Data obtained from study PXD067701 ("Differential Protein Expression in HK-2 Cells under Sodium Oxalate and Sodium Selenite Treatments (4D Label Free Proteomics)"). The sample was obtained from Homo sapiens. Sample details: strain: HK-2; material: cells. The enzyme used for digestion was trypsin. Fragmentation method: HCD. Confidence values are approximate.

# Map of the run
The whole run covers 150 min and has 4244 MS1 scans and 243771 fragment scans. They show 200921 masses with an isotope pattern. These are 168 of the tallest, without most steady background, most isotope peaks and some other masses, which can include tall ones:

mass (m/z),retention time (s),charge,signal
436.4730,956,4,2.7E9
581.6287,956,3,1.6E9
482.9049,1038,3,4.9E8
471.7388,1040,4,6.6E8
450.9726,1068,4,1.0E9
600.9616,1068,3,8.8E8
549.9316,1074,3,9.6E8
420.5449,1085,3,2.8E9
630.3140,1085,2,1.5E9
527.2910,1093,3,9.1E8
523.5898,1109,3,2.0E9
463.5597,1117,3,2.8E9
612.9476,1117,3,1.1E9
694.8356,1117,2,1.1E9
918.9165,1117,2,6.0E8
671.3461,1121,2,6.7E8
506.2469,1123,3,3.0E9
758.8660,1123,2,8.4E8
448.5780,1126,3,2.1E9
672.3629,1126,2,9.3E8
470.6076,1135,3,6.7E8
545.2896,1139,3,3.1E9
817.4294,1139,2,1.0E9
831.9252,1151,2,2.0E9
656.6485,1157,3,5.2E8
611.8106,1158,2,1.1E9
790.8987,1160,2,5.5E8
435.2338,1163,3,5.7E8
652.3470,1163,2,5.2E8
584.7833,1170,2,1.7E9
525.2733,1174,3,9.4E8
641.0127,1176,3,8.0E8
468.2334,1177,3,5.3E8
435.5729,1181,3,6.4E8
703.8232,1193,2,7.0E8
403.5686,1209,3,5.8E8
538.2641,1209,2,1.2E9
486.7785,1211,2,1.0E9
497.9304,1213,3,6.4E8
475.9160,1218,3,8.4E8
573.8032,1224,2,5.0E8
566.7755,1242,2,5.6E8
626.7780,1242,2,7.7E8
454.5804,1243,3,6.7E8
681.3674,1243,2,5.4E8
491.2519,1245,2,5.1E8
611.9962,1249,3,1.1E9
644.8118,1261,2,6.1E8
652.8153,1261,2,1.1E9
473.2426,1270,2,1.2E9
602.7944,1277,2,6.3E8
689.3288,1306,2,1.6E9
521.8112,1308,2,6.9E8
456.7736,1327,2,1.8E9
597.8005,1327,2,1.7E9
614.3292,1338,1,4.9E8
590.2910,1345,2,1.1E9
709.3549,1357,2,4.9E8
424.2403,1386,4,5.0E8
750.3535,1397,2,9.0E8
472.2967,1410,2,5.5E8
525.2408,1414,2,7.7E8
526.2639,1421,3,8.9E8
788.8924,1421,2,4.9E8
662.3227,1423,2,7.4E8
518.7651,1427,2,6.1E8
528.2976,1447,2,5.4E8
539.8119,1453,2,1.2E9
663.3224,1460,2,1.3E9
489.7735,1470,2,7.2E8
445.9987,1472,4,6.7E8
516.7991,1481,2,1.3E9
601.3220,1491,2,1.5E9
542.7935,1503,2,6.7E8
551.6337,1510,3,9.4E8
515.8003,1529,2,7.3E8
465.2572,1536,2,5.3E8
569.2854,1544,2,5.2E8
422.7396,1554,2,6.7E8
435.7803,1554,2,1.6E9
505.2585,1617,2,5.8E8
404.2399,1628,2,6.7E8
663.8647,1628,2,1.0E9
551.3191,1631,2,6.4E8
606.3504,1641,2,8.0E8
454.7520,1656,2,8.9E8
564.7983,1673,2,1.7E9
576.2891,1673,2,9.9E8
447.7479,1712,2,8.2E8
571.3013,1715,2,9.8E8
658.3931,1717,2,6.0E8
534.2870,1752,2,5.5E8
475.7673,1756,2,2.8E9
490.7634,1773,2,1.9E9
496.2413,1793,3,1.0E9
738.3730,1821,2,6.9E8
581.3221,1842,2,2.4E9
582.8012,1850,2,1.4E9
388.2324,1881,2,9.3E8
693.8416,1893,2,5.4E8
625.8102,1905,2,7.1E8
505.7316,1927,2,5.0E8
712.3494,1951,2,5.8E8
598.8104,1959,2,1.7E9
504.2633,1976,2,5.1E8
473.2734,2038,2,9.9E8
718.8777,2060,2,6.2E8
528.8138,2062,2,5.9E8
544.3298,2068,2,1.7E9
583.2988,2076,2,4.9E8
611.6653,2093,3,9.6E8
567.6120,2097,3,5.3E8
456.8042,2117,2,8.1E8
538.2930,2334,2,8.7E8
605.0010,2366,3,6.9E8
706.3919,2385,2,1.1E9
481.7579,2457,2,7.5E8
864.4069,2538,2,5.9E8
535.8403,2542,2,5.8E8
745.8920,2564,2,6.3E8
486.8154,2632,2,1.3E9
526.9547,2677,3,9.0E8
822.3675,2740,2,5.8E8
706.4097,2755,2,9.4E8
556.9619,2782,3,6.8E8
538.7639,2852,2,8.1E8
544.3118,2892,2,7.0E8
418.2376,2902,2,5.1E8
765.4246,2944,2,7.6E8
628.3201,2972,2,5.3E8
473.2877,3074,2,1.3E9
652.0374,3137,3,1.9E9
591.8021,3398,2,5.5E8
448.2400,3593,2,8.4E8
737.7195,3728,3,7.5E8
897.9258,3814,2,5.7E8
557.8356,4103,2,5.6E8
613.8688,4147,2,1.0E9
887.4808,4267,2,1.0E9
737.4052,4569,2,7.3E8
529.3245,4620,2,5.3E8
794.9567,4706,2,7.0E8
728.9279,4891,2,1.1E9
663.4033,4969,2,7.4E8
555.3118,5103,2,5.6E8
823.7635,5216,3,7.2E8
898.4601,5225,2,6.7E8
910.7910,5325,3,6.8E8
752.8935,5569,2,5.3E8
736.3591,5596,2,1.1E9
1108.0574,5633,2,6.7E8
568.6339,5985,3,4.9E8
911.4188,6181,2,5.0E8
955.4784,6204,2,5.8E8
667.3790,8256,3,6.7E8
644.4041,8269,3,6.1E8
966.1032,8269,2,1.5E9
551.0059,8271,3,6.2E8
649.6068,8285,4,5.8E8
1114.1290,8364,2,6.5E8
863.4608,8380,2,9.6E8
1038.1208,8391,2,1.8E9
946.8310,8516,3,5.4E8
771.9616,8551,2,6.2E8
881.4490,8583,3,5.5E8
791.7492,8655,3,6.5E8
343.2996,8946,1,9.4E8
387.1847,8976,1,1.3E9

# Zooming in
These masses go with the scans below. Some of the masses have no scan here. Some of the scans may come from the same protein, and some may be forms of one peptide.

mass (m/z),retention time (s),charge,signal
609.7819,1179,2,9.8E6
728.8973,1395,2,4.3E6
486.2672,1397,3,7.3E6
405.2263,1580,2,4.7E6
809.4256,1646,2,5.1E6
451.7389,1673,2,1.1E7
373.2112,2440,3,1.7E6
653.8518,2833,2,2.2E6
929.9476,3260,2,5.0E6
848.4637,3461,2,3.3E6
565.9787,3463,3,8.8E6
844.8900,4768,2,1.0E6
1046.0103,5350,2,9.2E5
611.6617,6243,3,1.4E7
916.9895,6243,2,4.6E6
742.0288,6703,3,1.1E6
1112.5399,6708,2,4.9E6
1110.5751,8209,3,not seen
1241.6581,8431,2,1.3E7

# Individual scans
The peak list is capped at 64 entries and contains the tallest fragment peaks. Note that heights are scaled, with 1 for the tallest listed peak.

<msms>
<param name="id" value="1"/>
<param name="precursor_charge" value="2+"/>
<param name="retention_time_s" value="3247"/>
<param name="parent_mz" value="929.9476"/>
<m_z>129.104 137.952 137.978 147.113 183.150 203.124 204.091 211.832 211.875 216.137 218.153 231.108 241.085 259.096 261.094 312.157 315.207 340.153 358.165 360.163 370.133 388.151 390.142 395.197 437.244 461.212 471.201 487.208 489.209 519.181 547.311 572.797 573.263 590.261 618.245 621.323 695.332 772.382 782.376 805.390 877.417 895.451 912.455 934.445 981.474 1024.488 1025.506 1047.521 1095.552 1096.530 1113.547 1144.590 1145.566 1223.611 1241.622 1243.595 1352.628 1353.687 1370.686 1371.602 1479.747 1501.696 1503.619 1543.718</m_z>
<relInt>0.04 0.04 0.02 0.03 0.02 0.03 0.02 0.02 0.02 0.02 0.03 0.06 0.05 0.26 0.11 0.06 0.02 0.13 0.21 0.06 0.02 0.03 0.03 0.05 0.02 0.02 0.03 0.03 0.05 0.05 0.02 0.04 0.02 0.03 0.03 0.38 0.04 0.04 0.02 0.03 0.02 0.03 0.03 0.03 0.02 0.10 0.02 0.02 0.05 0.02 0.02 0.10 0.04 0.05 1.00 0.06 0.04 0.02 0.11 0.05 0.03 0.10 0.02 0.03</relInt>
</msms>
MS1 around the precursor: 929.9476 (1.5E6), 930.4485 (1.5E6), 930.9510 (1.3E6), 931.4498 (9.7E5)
Leading candidate: EEVMEPPLEEESLEAK
How sure: firm, 99%
From: Nestin (NES, P48681)
Peak annotations: 129.104 -> y1-H2O, 147.113 -> y1, 218.153 -> y2, 241.085 -> b2-H2O, 259.096 -> b2, 261.094 -> int(ME), 340.153 -> b3-H2O, 358.165 -> b3, 360.163 -> int(EVM), 437.244 -> int(EPPL), 461.212 -> a4, 471.201 -> b4-H2O, 489.209 -> b4, 547.311 -> y5, 572.797 -> y10++, 618.245 -> b5, 621.323 -> y11++, 695.332 -> int(PPLEEE), 805.390 -> y7, 934.445 -> y8, 1047.521 -> y9, 1144.590 -> y10, 1223.611 -> y11-H2O, 1241.622 -> y11, 1370.686 -> y12, 1501.696 -> y13

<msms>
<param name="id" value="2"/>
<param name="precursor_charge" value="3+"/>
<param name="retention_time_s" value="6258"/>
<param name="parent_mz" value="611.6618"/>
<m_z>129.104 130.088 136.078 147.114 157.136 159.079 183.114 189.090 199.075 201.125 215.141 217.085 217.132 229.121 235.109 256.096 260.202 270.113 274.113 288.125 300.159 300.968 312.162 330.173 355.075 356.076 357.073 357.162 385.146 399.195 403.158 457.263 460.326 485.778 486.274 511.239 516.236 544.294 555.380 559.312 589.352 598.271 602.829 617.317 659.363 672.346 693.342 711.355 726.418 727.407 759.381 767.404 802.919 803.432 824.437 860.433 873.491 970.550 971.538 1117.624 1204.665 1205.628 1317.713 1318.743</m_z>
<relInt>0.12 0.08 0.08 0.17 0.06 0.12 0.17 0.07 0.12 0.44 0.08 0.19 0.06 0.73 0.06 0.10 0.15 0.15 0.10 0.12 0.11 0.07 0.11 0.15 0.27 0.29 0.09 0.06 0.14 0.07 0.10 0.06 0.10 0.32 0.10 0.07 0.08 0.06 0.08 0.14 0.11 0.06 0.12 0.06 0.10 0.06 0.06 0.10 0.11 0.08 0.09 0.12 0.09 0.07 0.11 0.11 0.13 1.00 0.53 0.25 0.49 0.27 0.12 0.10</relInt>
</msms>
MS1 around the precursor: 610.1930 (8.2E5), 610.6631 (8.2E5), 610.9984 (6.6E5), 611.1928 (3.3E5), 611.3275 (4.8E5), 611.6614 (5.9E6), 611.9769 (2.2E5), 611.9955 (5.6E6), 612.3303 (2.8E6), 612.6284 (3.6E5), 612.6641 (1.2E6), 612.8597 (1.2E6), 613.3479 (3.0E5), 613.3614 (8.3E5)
Leading candidate: IDASELSFPFHESILK
How sure: firm, 99%
From: Lamina-associated polypeptide 2, isoform alpha (TMPO, P42166)
Peak annotations: 129.104 -> y1-H2O, 130.088 -> y1-NH3, 147.114 -> y1, 159.079 -> int(AS), 189.090 -> int(SE-CO), 199.075 -> int(SE-H2O), 201.125 -> a2, 217.085 -> int(SE), 229.121 -> b2, 235.109 -> int(SF), 260.202 -> y2, 300.159 -> b3, 460.326 -> y4, 485.778 -> y8++, 511.239 -> int(PFHE), 516.236 -> b5, 559.312 -> y9++, 589.352 -> y5, 598.271 -> int(PFHES), 602.829 -> y10++, 659.363 -> y11++, 711.355 -> int(PFHESI), 726.418 -> y6, 767.404 -> y13++, 802.919 -> y14++, 860.433 -> y15++, 873.491 -> y7, 970.550 -> y8, 1117.624 -> y9, 1204.665 -> y10, 1317.713 -> y11

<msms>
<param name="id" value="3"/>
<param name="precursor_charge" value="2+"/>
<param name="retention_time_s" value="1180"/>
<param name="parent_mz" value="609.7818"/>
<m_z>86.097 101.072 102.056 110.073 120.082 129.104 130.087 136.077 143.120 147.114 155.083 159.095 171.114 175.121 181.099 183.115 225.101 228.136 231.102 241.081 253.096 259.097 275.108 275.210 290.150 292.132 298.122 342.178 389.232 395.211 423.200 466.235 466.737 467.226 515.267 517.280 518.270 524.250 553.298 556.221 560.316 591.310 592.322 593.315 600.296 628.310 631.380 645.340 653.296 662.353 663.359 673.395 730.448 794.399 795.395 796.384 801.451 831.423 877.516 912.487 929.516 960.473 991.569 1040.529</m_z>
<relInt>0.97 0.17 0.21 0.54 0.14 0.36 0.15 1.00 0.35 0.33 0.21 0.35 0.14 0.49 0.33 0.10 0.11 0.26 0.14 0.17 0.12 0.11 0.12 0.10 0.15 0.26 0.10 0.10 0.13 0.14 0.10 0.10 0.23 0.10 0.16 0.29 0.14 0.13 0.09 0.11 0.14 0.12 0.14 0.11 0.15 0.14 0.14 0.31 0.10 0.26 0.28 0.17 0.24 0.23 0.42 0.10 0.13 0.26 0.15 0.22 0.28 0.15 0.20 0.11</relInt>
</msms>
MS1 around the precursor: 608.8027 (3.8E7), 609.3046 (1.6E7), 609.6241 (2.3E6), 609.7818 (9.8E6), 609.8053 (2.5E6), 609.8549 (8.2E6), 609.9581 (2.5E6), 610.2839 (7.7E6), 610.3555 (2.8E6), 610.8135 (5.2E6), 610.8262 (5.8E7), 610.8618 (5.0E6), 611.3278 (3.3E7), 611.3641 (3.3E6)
Leading candidate: EEEWQQVDR
How sure: firm, 99%
From: Lamina-associated polypeptide 2, isoform alpha (TMPO, P42166)
Peak annotations: 101.072 -> Imm-Q, 102.056 -> a1, 159.095 -> Imm-W, 175.121 -> y1, 231.102 -> a2, 259.097 -> b2, 290.150 -> y2, 517.280 -> y4, 628.310 -> y5-NH3, 645.340 -> y5, 831.423 -> y6, 960.473 -> y7

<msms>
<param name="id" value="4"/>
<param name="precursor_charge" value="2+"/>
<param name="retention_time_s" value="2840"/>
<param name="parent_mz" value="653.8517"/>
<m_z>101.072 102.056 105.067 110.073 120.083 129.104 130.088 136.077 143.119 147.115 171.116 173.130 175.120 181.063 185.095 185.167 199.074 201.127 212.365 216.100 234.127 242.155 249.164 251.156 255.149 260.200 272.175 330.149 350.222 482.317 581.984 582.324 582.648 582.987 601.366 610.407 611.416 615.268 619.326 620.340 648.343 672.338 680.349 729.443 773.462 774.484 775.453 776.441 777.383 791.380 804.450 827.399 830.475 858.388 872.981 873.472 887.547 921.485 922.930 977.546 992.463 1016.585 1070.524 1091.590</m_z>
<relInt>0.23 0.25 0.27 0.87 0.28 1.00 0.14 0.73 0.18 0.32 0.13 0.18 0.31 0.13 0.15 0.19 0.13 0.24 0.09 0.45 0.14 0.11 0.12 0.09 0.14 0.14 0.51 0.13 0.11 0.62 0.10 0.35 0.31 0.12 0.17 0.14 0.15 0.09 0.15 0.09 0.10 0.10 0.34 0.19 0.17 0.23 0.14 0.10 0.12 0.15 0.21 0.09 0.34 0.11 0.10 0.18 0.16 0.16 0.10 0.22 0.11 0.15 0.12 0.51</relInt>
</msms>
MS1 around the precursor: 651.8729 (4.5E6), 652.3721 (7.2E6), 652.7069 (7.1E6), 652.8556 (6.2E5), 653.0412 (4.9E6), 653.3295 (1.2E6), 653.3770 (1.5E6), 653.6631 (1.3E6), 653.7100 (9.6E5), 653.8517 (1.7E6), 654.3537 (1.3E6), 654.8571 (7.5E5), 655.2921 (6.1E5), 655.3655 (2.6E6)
Leading candidate: SQNFTQALLER
How sure: firm, 99%
From: Ribosomal biogenesis protein LAS1L (LAS1L, Q9Y4W2)
Peak annotations: 101.072 -> Imm-Q, 102.056 -> Imm-E, 120.083 -> Imm-F, 175.120 -> y1, 199.074 -> b2-NH3, 216.100 -> b2, 330.149 -> b3, 601.366 -> y5, 729.443 -> y6, 830.475 -> y7, 977.546 -> y8, 1091.590 -> y9

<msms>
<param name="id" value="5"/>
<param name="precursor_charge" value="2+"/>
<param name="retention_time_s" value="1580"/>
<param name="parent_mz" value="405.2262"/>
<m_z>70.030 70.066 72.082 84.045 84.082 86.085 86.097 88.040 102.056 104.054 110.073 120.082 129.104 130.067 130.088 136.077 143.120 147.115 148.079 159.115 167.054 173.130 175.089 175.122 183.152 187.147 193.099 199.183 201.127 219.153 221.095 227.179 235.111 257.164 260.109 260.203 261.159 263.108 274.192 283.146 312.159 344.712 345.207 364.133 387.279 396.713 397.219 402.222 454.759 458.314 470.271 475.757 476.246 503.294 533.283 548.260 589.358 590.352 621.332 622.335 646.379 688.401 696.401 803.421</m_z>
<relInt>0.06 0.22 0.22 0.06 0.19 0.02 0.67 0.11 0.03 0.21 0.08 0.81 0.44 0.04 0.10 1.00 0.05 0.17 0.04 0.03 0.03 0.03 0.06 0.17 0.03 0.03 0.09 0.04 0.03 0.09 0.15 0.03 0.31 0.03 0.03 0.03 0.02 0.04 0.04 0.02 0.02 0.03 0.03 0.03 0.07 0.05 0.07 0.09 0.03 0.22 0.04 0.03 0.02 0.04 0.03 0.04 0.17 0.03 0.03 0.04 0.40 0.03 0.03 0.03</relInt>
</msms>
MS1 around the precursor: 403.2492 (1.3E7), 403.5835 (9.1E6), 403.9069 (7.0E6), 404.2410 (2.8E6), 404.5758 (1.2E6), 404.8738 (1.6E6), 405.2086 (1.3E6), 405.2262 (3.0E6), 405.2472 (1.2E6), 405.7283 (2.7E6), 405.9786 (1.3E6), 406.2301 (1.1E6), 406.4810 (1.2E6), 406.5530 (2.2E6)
Leading candidate: YGMALVR
How sure: firm, 99%
From: Ribosomal biogenesis protein LAS1L (LAS1L, Q9Y4W2)
Peak annotations: 72.082 -> Imm-V, 86.097 -> Imm-L/I, 104.054 -> Imm-M, 136.077 -> Imm-Y, 175.122 -> y1, 193.099 -> a2, 221.095 -> b2, 257.164 -> y2-NH3, 260.109 -> int(GMA), 274.192 -> y2, 387.279 -> y3, 396.713 -> p-NH3++, 458.314 -> y4, 589.358 -> y5, 646.379 -> y6

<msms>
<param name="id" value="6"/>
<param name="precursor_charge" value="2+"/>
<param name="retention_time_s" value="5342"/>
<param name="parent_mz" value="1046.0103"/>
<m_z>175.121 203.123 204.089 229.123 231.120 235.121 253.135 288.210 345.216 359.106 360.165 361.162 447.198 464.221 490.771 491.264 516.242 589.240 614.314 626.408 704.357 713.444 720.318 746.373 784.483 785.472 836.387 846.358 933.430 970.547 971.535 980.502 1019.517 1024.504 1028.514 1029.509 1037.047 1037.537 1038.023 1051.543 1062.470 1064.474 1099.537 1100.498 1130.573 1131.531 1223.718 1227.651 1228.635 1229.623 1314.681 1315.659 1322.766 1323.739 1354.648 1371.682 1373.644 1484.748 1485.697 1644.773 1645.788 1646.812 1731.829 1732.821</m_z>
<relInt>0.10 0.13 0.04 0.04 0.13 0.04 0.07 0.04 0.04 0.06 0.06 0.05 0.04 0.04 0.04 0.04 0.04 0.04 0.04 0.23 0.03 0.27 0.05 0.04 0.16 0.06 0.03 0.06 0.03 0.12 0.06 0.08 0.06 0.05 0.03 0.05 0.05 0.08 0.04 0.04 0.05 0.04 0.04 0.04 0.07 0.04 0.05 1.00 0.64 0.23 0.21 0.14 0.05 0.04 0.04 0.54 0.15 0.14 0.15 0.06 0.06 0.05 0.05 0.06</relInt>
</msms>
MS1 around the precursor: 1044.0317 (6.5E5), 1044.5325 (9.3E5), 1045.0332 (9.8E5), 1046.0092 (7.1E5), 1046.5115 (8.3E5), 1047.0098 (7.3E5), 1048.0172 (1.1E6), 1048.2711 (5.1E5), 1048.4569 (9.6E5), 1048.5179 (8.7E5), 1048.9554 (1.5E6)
Leading candidate: MVESC[Carbamidomethyl]LGSPC[Carbamidomethyl]WASPQLLR
How sure: firm, 99%
From: Ribosomal biogenesis protein LAS1L (LAS1L, Q9Y4W2)
Peak annotations: 175.121 -> y1, 203.123 -> a2, 229.123 -> int(VE), 231.120 -> b2, 288.210 -> y2, 360.165 -> b3, 361.162 -> int(SC[Carbamidomethyl]L), 447.198 -> b4, 614.314 -> y10++, 626.408 -> y5, 713.444 -> y6, 720.318 -> b6, 784.483 -> y7, 846.358 -> b8-H2O, 970.547 -> y8, 980.502 -> y17++, 1130.573 -> y9, 1227.651 -> y10, 1314.681 -> y11, 1354.648 -> y12-NH3, 1371.682 -> y12, 1484.748 -> y13, 1644.773 -> y14, 1645.788 -> y14 13C, 1731.829 -> y15, 1732.821 -> y15 13C

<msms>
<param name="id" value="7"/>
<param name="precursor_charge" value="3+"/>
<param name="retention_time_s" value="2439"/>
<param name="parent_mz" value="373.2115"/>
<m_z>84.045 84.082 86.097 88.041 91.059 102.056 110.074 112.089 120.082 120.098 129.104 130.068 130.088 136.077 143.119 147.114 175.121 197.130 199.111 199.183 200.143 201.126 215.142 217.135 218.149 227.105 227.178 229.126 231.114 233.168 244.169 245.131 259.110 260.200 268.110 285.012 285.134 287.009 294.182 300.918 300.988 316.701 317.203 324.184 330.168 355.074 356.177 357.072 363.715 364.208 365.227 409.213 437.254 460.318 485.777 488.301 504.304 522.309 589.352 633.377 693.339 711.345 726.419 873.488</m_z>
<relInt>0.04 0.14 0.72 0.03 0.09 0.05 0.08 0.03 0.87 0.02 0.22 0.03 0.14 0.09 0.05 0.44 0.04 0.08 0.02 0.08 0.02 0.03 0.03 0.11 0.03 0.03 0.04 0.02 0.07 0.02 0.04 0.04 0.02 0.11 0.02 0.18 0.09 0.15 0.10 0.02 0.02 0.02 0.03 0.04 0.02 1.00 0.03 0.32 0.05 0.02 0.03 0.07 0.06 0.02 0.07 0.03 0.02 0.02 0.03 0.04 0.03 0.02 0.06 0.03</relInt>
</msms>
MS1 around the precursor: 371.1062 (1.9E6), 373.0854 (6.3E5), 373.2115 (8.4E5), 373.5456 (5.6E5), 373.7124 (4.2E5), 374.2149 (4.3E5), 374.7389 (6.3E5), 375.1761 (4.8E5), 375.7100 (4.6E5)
Relative to scan 2, the neutral mass is about 715.35 Da lighter. Shared peaks include scan 2's y1, y2, y4, y6, y7 and y8++.
Leading candidate: FPFHESILK
How sure: firm, 99%
From: Lamina-associated polypeptide 2, isoform alpha (TMPO, P42166)
Peak annotations: 84.045 -> Imm-E-H2O, 84.082 -> Imm-K-NH3, 86.097 -> Imm-L/I, 102.056 -> Imm-E, 110.074 -> Imm-H, 120.082 -> Imm-F, 129.104 -> y1-H2O, 130.088 -> y1-NH3, 147.114 -> y1, 199.183 -> int(IL-CO), 201.126 -> int(SI), 217.135 -> a2, 227.178 -> int(IL), 245.131 -> b2, 260.200 -> y2, 324.184 -> y8+++, 330.168 -> int(ESI), 363.715 -> y6++, 364.208 -> a3, 437.254 -> y7++, 460.318 -> y4, 485.777 -> y8++, 726.419 -> y6, 873.488 -> y7

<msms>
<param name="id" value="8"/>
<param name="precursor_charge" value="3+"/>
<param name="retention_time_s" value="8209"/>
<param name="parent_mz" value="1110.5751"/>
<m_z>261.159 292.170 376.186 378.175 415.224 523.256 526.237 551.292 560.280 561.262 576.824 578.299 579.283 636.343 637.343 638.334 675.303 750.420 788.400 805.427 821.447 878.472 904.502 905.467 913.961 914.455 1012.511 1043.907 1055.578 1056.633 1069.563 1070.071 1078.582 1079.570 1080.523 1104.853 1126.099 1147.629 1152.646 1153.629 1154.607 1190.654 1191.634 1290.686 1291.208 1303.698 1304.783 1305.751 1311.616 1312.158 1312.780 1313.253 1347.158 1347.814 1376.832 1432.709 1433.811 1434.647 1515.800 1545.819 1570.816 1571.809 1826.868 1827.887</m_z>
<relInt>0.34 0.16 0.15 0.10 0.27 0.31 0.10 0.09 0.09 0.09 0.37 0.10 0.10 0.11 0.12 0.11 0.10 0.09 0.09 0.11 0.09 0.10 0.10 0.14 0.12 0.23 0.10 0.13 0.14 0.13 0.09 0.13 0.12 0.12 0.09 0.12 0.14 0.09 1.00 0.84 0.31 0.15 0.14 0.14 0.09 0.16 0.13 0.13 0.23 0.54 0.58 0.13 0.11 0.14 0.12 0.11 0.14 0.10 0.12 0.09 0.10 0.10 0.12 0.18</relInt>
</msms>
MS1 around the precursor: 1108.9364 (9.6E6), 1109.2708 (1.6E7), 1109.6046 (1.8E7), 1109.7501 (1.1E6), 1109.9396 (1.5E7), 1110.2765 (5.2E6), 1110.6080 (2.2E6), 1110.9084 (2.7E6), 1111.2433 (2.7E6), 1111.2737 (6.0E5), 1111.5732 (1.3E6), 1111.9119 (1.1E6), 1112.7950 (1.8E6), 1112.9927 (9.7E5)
Leading candidate: DYVNSLLVQGGVGSLPGTSN[Deamidated]SMPPLDVENIQK
How sure: speculative, 25%
Close rivals: DYVN[Deamidated]SLLVQGGVGSLPGTSNSMPPLDVENIQK, speculative, 15%
From: Lamina-associated polypeptide 2, isoform alpha (TMPO, P42166), if the peptide is right
Peak annotations (best match): 378.175 -> b3, 576.824 -> y10++, 675.303 -> b6-NH3, 788.400 -> b7-NH3, 805.427 -> b7, 904.502 -> b8, 914.455 -> y17++, 1055.578 -> y9, 1152.646 -> y10, 1827.887 -> y17

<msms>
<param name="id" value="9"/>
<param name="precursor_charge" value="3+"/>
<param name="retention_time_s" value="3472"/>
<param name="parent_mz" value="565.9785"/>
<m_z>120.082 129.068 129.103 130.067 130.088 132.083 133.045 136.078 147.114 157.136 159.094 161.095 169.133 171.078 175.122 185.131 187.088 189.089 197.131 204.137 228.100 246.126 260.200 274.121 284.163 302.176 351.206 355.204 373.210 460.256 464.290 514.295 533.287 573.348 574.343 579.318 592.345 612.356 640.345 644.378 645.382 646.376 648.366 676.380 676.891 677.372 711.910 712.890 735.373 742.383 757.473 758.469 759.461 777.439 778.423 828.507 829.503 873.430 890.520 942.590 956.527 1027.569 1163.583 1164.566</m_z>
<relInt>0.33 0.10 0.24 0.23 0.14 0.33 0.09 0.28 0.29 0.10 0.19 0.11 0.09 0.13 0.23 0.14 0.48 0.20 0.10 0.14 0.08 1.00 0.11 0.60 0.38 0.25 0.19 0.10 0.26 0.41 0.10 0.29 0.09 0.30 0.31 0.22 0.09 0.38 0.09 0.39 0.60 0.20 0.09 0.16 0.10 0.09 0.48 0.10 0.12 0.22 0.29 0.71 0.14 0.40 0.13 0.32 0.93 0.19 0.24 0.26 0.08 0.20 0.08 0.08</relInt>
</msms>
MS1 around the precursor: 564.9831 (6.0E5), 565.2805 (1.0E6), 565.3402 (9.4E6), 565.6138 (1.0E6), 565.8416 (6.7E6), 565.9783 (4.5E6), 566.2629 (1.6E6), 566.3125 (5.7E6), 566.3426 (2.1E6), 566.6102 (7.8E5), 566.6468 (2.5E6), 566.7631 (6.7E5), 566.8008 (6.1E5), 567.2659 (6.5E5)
Leading candidate: SWAGAPVHLGQGQFLK
How sure: firm, 99%
From: Nestin (NES, P48681)
Peak annotations: 120.082 -> Imm-F, 129.103 -> y1-H2O, 130.088 -> y1-NH3, 147.114 -> y1, 159.094 -> Imm-W, 204.137 -> y3++, 246.126 -> a2, 260.200 -> y2, 274.121 -> b2, 460.256 -> b9++, 514.295 -> y9++, 592.345 -> y5, 612.356 -> y11++, 676.380 -> y13++, 711.910 -> y14++, 777.439 -> y7, 890.520 -> y8, 1027.569 -> y9

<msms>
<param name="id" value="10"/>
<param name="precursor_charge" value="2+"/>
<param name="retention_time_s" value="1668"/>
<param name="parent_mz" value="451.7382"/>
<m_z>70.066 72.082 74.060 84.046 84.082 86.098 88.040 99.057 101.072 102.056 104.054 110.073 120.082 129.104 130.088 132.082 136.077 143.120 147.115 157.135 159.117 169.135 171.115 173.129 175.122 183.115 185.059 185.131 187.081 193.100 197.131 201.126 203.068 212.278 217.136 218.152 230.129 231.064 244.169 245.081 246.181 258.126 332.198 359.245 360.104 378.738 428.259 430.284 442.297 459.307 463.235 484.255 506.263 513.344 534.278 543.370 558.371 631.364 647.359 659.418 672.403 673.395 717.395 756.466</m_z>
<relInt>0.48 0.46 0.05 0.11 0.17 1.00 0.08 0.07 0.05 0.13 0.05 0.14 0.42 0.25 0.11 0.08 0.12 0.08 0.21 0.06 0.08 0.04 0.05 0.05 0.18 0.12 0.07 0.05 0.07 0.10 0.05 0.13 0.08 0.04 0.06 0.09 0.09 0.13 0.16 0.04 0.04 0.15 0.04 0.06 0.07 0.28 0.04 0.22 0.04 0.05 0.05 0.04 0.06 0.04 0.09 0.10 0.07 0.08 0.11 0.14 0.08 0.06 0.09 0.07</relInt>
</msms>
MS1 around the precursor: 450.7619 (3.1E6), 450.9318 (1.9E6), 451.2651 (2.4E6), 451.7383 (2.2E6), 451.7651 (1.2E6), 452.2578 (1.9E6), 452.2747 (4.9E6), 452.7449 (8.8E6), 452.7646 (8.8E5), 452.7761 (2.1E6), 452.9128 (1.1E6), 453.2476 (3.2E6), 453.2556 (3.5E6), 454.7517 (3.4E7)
Leading candidate: DDELAALR
How sure: fair, 75%
From: Nestin (NES, P48681), if the peptide is right
Peak annotations: 84.046 -> Imm-E-H2O, 86.098 -> Imm-L/I, 88.040 -> a1, 102.056 -> Imm-E, 175.122 -> y1, 203.068 -> a2, 231.064 -> b2, 359.245 -> y3, 360.104 -> b3, 430.284 -> y4, 543.370 -> y5

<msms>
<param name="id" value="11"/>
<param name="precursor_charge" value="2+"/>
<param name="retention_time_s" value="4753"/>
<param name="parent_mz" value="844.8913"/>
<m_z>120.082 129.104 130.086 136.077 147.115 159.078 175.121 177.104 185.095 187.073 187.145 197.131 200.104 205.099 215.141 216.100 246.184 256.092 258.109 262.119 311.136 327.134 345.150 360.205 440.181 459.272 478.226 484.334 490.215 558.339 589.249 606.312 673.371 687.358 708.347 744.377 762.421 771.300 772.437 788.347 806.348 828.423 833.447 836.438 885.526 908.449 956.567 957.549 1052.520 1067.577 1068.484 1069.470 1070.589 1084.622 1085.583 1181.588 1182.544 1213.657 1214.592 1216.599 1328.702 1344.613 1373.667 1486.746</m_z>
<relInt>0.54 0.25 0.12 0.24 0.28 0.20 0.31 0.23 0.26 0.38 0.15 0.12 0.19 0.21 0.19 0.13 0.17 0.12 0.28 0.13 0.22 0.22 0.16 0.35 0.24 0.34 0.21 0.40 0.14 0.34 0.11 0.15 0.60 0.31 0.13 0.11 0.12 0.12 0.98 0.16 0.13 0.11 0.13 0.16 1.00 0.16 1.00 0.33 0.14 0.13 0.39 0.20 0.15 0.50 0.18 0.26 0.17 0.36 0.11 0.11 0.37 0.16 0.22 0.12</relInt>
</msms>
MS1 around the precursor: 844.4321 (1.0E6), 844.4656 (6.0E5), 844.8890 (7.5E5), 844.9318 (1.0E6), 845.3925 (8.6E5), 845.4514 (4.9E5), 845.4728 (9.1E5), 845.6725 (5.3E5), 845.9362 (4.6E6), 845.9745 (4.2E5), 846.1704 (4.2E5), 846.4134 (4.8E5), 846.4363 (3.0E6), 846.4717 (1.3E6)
Leading candidate: DAASYIC[Carbamidomethyl]EAAFDEVK
How sure: firm, 99%
From: Lamina-associated polypeptide 2, isoform alpha (TMPO, P42166)
Peak annotations: 120.082 -> Imm-F, 129.104 -> y1-H2O, 130.086 -> y1-NH3, 136.077 -> Imm-Y, 147.115 -> y1, 159.078 -> a2, 187.073 -> b2, 246.184 -> y2, 258.109 -> b3, 327.134 -> b4-H2O, 345.150 -> b4, 708.347 -> y6, 908.449 -> y8, 1068.484 -> y9, 1344.613 -> y11

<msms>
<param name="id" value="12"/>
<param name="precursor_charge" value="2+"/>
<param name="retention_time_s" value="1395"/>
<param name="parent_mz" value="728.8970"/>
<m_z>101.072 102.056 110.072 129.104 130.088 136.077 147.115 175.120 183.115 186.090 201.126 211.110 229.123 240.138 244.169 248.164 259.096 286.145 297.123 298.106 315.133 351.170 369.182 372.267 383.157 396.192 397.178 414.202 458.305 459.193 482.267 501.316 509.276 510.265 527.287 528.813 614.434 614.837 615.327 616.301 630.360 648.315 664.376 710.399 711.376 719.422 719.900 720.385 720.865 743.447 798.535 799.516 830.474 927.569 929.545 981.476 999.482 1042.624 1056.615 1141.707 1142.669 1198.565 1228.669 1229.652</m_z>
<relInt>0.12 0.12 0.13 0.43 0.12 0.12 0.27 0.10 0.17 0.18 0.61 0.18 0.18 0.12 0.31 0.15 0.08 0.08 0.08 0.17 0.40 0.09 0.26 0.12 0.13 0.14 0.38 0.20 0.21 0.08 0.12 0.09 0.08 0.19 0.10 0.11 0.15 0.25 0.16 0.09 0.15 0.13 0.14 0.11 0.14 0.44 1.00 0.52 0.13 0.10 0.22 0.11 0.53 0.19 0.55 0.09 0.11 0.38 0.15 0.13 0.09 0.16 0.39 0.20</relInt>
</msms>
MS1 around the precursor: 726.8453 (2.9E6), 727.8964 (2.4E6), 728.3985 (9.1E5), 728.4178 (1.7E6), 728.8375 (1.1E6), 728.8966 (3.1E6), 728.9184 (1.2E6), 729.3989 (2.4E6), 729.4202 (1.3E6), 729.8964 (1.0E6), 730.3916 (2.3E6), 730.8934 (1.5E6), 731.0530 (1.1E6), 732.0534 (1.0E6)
Leading candidate: EVGDEEALRPLTK
How sure: firm, 99%
From: Nestin (NES, P48681)
Peak annotations: 102.056 -> a1, 129.104 -> y1-H2O, 130.088 -> y1-NH3, 147.115 -> y1, 201.126 -> a2, 211.110 -> b2-H2O, 229.123 -> b2, 248.164 -> y2, 286.145 -> b3, 383.157 -> b4-H2O, 458.305 -> y4, 528.813 -> y9++, 614.837 -> y11++, 664.376 -> y12++, 719.900 -> p-H2O++, 720.385 -> p-NH3++, 798.535 -> y7, 927.569 -> y8, 981.476 -> b9-H2O, 999.482 -> b9, 1056.615 -> y9, 1228.669 -> y11

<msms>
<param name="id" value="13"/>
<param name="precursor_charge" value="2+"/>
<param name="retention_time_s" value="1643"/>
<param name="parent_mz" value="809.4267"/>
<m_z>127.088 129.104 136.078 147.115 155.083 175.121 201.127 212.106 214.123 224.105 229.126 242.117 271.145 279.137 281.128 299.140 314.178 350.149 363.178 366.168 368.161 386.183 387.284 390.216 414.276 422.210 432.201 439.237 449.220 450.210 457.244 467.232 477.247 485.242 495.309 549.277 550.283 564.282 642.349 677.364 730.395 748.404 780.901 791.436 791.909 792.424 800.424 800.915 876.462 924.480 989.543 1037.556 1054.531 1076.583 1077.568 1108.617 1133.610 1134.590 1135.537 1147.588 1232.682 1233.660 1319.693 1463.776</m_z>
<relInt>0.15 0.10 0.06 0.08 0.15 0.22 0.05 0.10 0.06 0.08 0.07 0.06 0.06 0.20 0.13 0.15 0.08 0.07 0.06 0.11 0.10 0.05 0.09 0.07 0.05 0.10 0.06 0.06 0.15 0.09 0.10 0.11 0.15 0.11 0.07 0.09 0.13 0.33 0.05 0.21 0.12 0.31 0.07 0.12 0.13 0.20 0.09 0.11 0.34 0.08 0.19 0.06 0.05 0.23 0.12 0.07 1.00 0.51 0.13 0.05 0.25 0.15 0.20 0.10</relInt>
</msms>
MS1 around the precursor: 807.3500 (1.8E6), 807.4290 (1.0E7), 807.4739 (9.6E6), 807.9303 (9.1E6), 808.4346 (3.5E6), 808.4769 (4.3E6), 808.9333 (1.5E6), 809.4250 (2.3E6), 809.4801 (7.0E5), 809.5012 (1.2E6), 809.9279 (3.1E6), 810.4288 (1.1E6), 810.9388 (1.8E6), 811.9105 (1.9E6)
Leading candidate: GPGSSVGSLQALSSSQR
How sure: firm, 99%
From: Nestin (NES, P48681)
Peak annotations: 127.088 -> a2, 155.083 -> b2, 175.121 -> y1, 201.127 -> int(SL), 212.106 -> b3, 224.105 -> int(PGS-H2O), 242.117 -> int(PGS), 271.145 -> a4, 281.128 -> b4-H2O, 299.140 -> b4, 368.161 -> b5-H2O, 390.216 -> y3, 457.244 -> a6, 467.232 -> b6-H2O, 477.247 -> y4, 485.242 -> b6, 564.282 -> y5, 677.364 -> y6, 730.395 -> y7-H2O, 748.404 -> y7, 780.901 -> y16++, 800.424 -> p-H2O++, 800.915 -> p-NH3++, 876.462 -> y8, 989.543 -> y9, 1037.556 -> b12-NH3, 1076.583 -> y10, 1133.610 -> y11, 1232.682 -> y12, 1319.693 -> y13, 1463.776 -> y15

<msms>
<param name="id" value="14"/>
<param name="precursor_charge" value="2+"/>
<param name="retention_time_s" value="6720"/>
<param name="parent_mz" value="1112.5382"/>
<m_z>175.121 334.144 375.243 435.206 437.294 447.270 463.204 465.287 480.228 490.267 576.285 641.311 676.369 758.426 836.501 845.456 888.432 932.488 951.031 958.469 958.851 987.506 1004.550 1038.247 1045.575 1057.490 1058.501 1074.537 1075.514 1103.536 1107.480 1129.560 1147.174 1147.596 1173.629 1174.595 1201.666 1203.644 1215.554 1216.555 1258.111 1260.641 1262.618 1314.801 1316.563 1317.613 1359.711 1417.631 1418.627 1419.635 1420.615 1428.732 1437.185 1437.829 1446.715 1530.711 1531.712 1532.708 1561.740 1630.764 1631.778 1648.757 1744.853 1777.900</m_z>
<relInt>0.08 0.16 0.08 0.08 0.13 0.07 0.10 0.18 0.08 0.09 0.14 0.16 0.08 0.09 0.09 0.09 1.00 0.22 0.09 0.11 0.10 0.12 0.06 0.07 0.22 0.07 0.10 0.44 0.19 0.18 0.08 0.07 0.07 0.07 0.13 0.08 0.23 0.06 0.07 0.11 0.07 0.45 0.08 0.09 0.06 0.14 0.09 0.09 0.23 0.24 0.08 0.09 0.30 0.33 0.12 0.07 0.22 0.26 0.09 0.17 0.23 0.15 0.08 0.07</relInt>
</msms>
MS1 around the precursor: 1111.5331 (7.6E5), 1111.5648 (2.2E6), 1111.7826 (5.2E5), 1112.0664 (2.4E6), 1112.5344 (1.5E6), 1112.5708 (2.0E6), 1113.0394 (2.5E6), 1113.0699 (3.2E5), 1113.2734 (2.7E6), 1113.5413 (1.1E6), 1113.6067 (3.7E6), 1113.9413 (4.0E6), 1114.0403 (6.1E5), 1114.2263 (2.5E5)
Leading candidate: GEFLESDSVSVSVPWDDSLR
How sure: firm, 99%
From: Nestin (NES, P48681)
Peak annotations: 175.121 -> y1, 334.144 -> b3, 375.243 -> y3, 490.267 -> y4, 888.432 -> y7, 987.506 -> y8, 1057.490 -> y9-NH3, 1074.537 -> y9, 1075.514 -> y19-NH3++, 1103.536 -> p-H2O++, 1260.641 -> y11, 1359.711 -> y12, 1428.732 -> y13-H2O, 1630.764 -> y15-H2O, 1631.778 -> y15-NH3

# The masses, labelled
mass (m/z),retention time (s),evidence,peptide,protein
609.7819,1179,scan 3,EEEWQQVDR,TMPO
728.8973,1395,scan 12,EVGDEEALRPLTK,NES
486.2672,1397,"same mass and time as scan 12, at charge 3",EVGDEEALRPLTK,NES
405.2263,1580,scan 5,YGMALVR,LAS1L
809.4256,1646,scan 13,GPGSSVGSLQALSSSQR,NES
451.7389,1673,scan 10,DDELAALR (uncertain),"NES, if the peptide is right"
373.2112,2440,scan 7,FPFHESILK,TMPO
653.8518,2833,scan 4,SQNFTQALLER,LAS1L
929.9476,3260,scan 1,EEVMEPPLEEESLEAK,NES
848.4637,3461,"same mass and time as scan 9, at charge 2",SWAGAPVHLGQGQFLK,NES
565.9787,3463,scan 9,SWAGAPVHLGQGQFLK,NES
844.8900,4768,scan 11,DAASYIC[Carbamidomethyl]EAAFDEVK,TMPO
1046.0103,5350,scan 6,MVESC[Carbamidomethyl]LGSPC[Carbamidomethyl]WASPQLLR,LAS1L
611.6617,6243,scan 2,IDASELSFPFHESILK,TMPO
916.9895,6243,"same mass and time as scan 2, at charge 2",IDASELSFPFHESILK,TMPO
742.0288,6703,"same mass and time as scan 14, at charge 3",GEFLESDSVSVSVPWDDSLR,NES
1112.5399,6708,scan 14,GEFLESDSVSVSVPWDDSLR,NES
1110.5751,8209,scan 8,DYVNSLLVQGGVGSLPGTSN[Deamidated]SMPPLDVENIQK (only a guess),"TMPO, if the peptide is right"
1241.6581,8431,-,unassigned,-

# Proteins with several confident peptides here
- Scans 1, 9, 12, 13 and 14: 5 peptides of Nestin (NES, P48681). These scans cover residues 682-694, 1117-1132, 1438-1474 and 1590-1605 of its 1621 residues. Scan 10 may belong here too.
- Scans 2, 3, 7 and 11: 4 peptides of Lamina-associated polypeptide 2, isoform alpha (TMPO, P42166). These scans cover residues 485-500, 503-511 and 623-637 of its 694 residues. Scan 8 may belong here too.
- Scans 4, 5 and 6: 3 peptides of Ribosomal biogenesis protein LAS1L (LAS1L, Q9Y4W2). These scans cover residues 115-121, 391-401 and 465-482 of its 734 residues.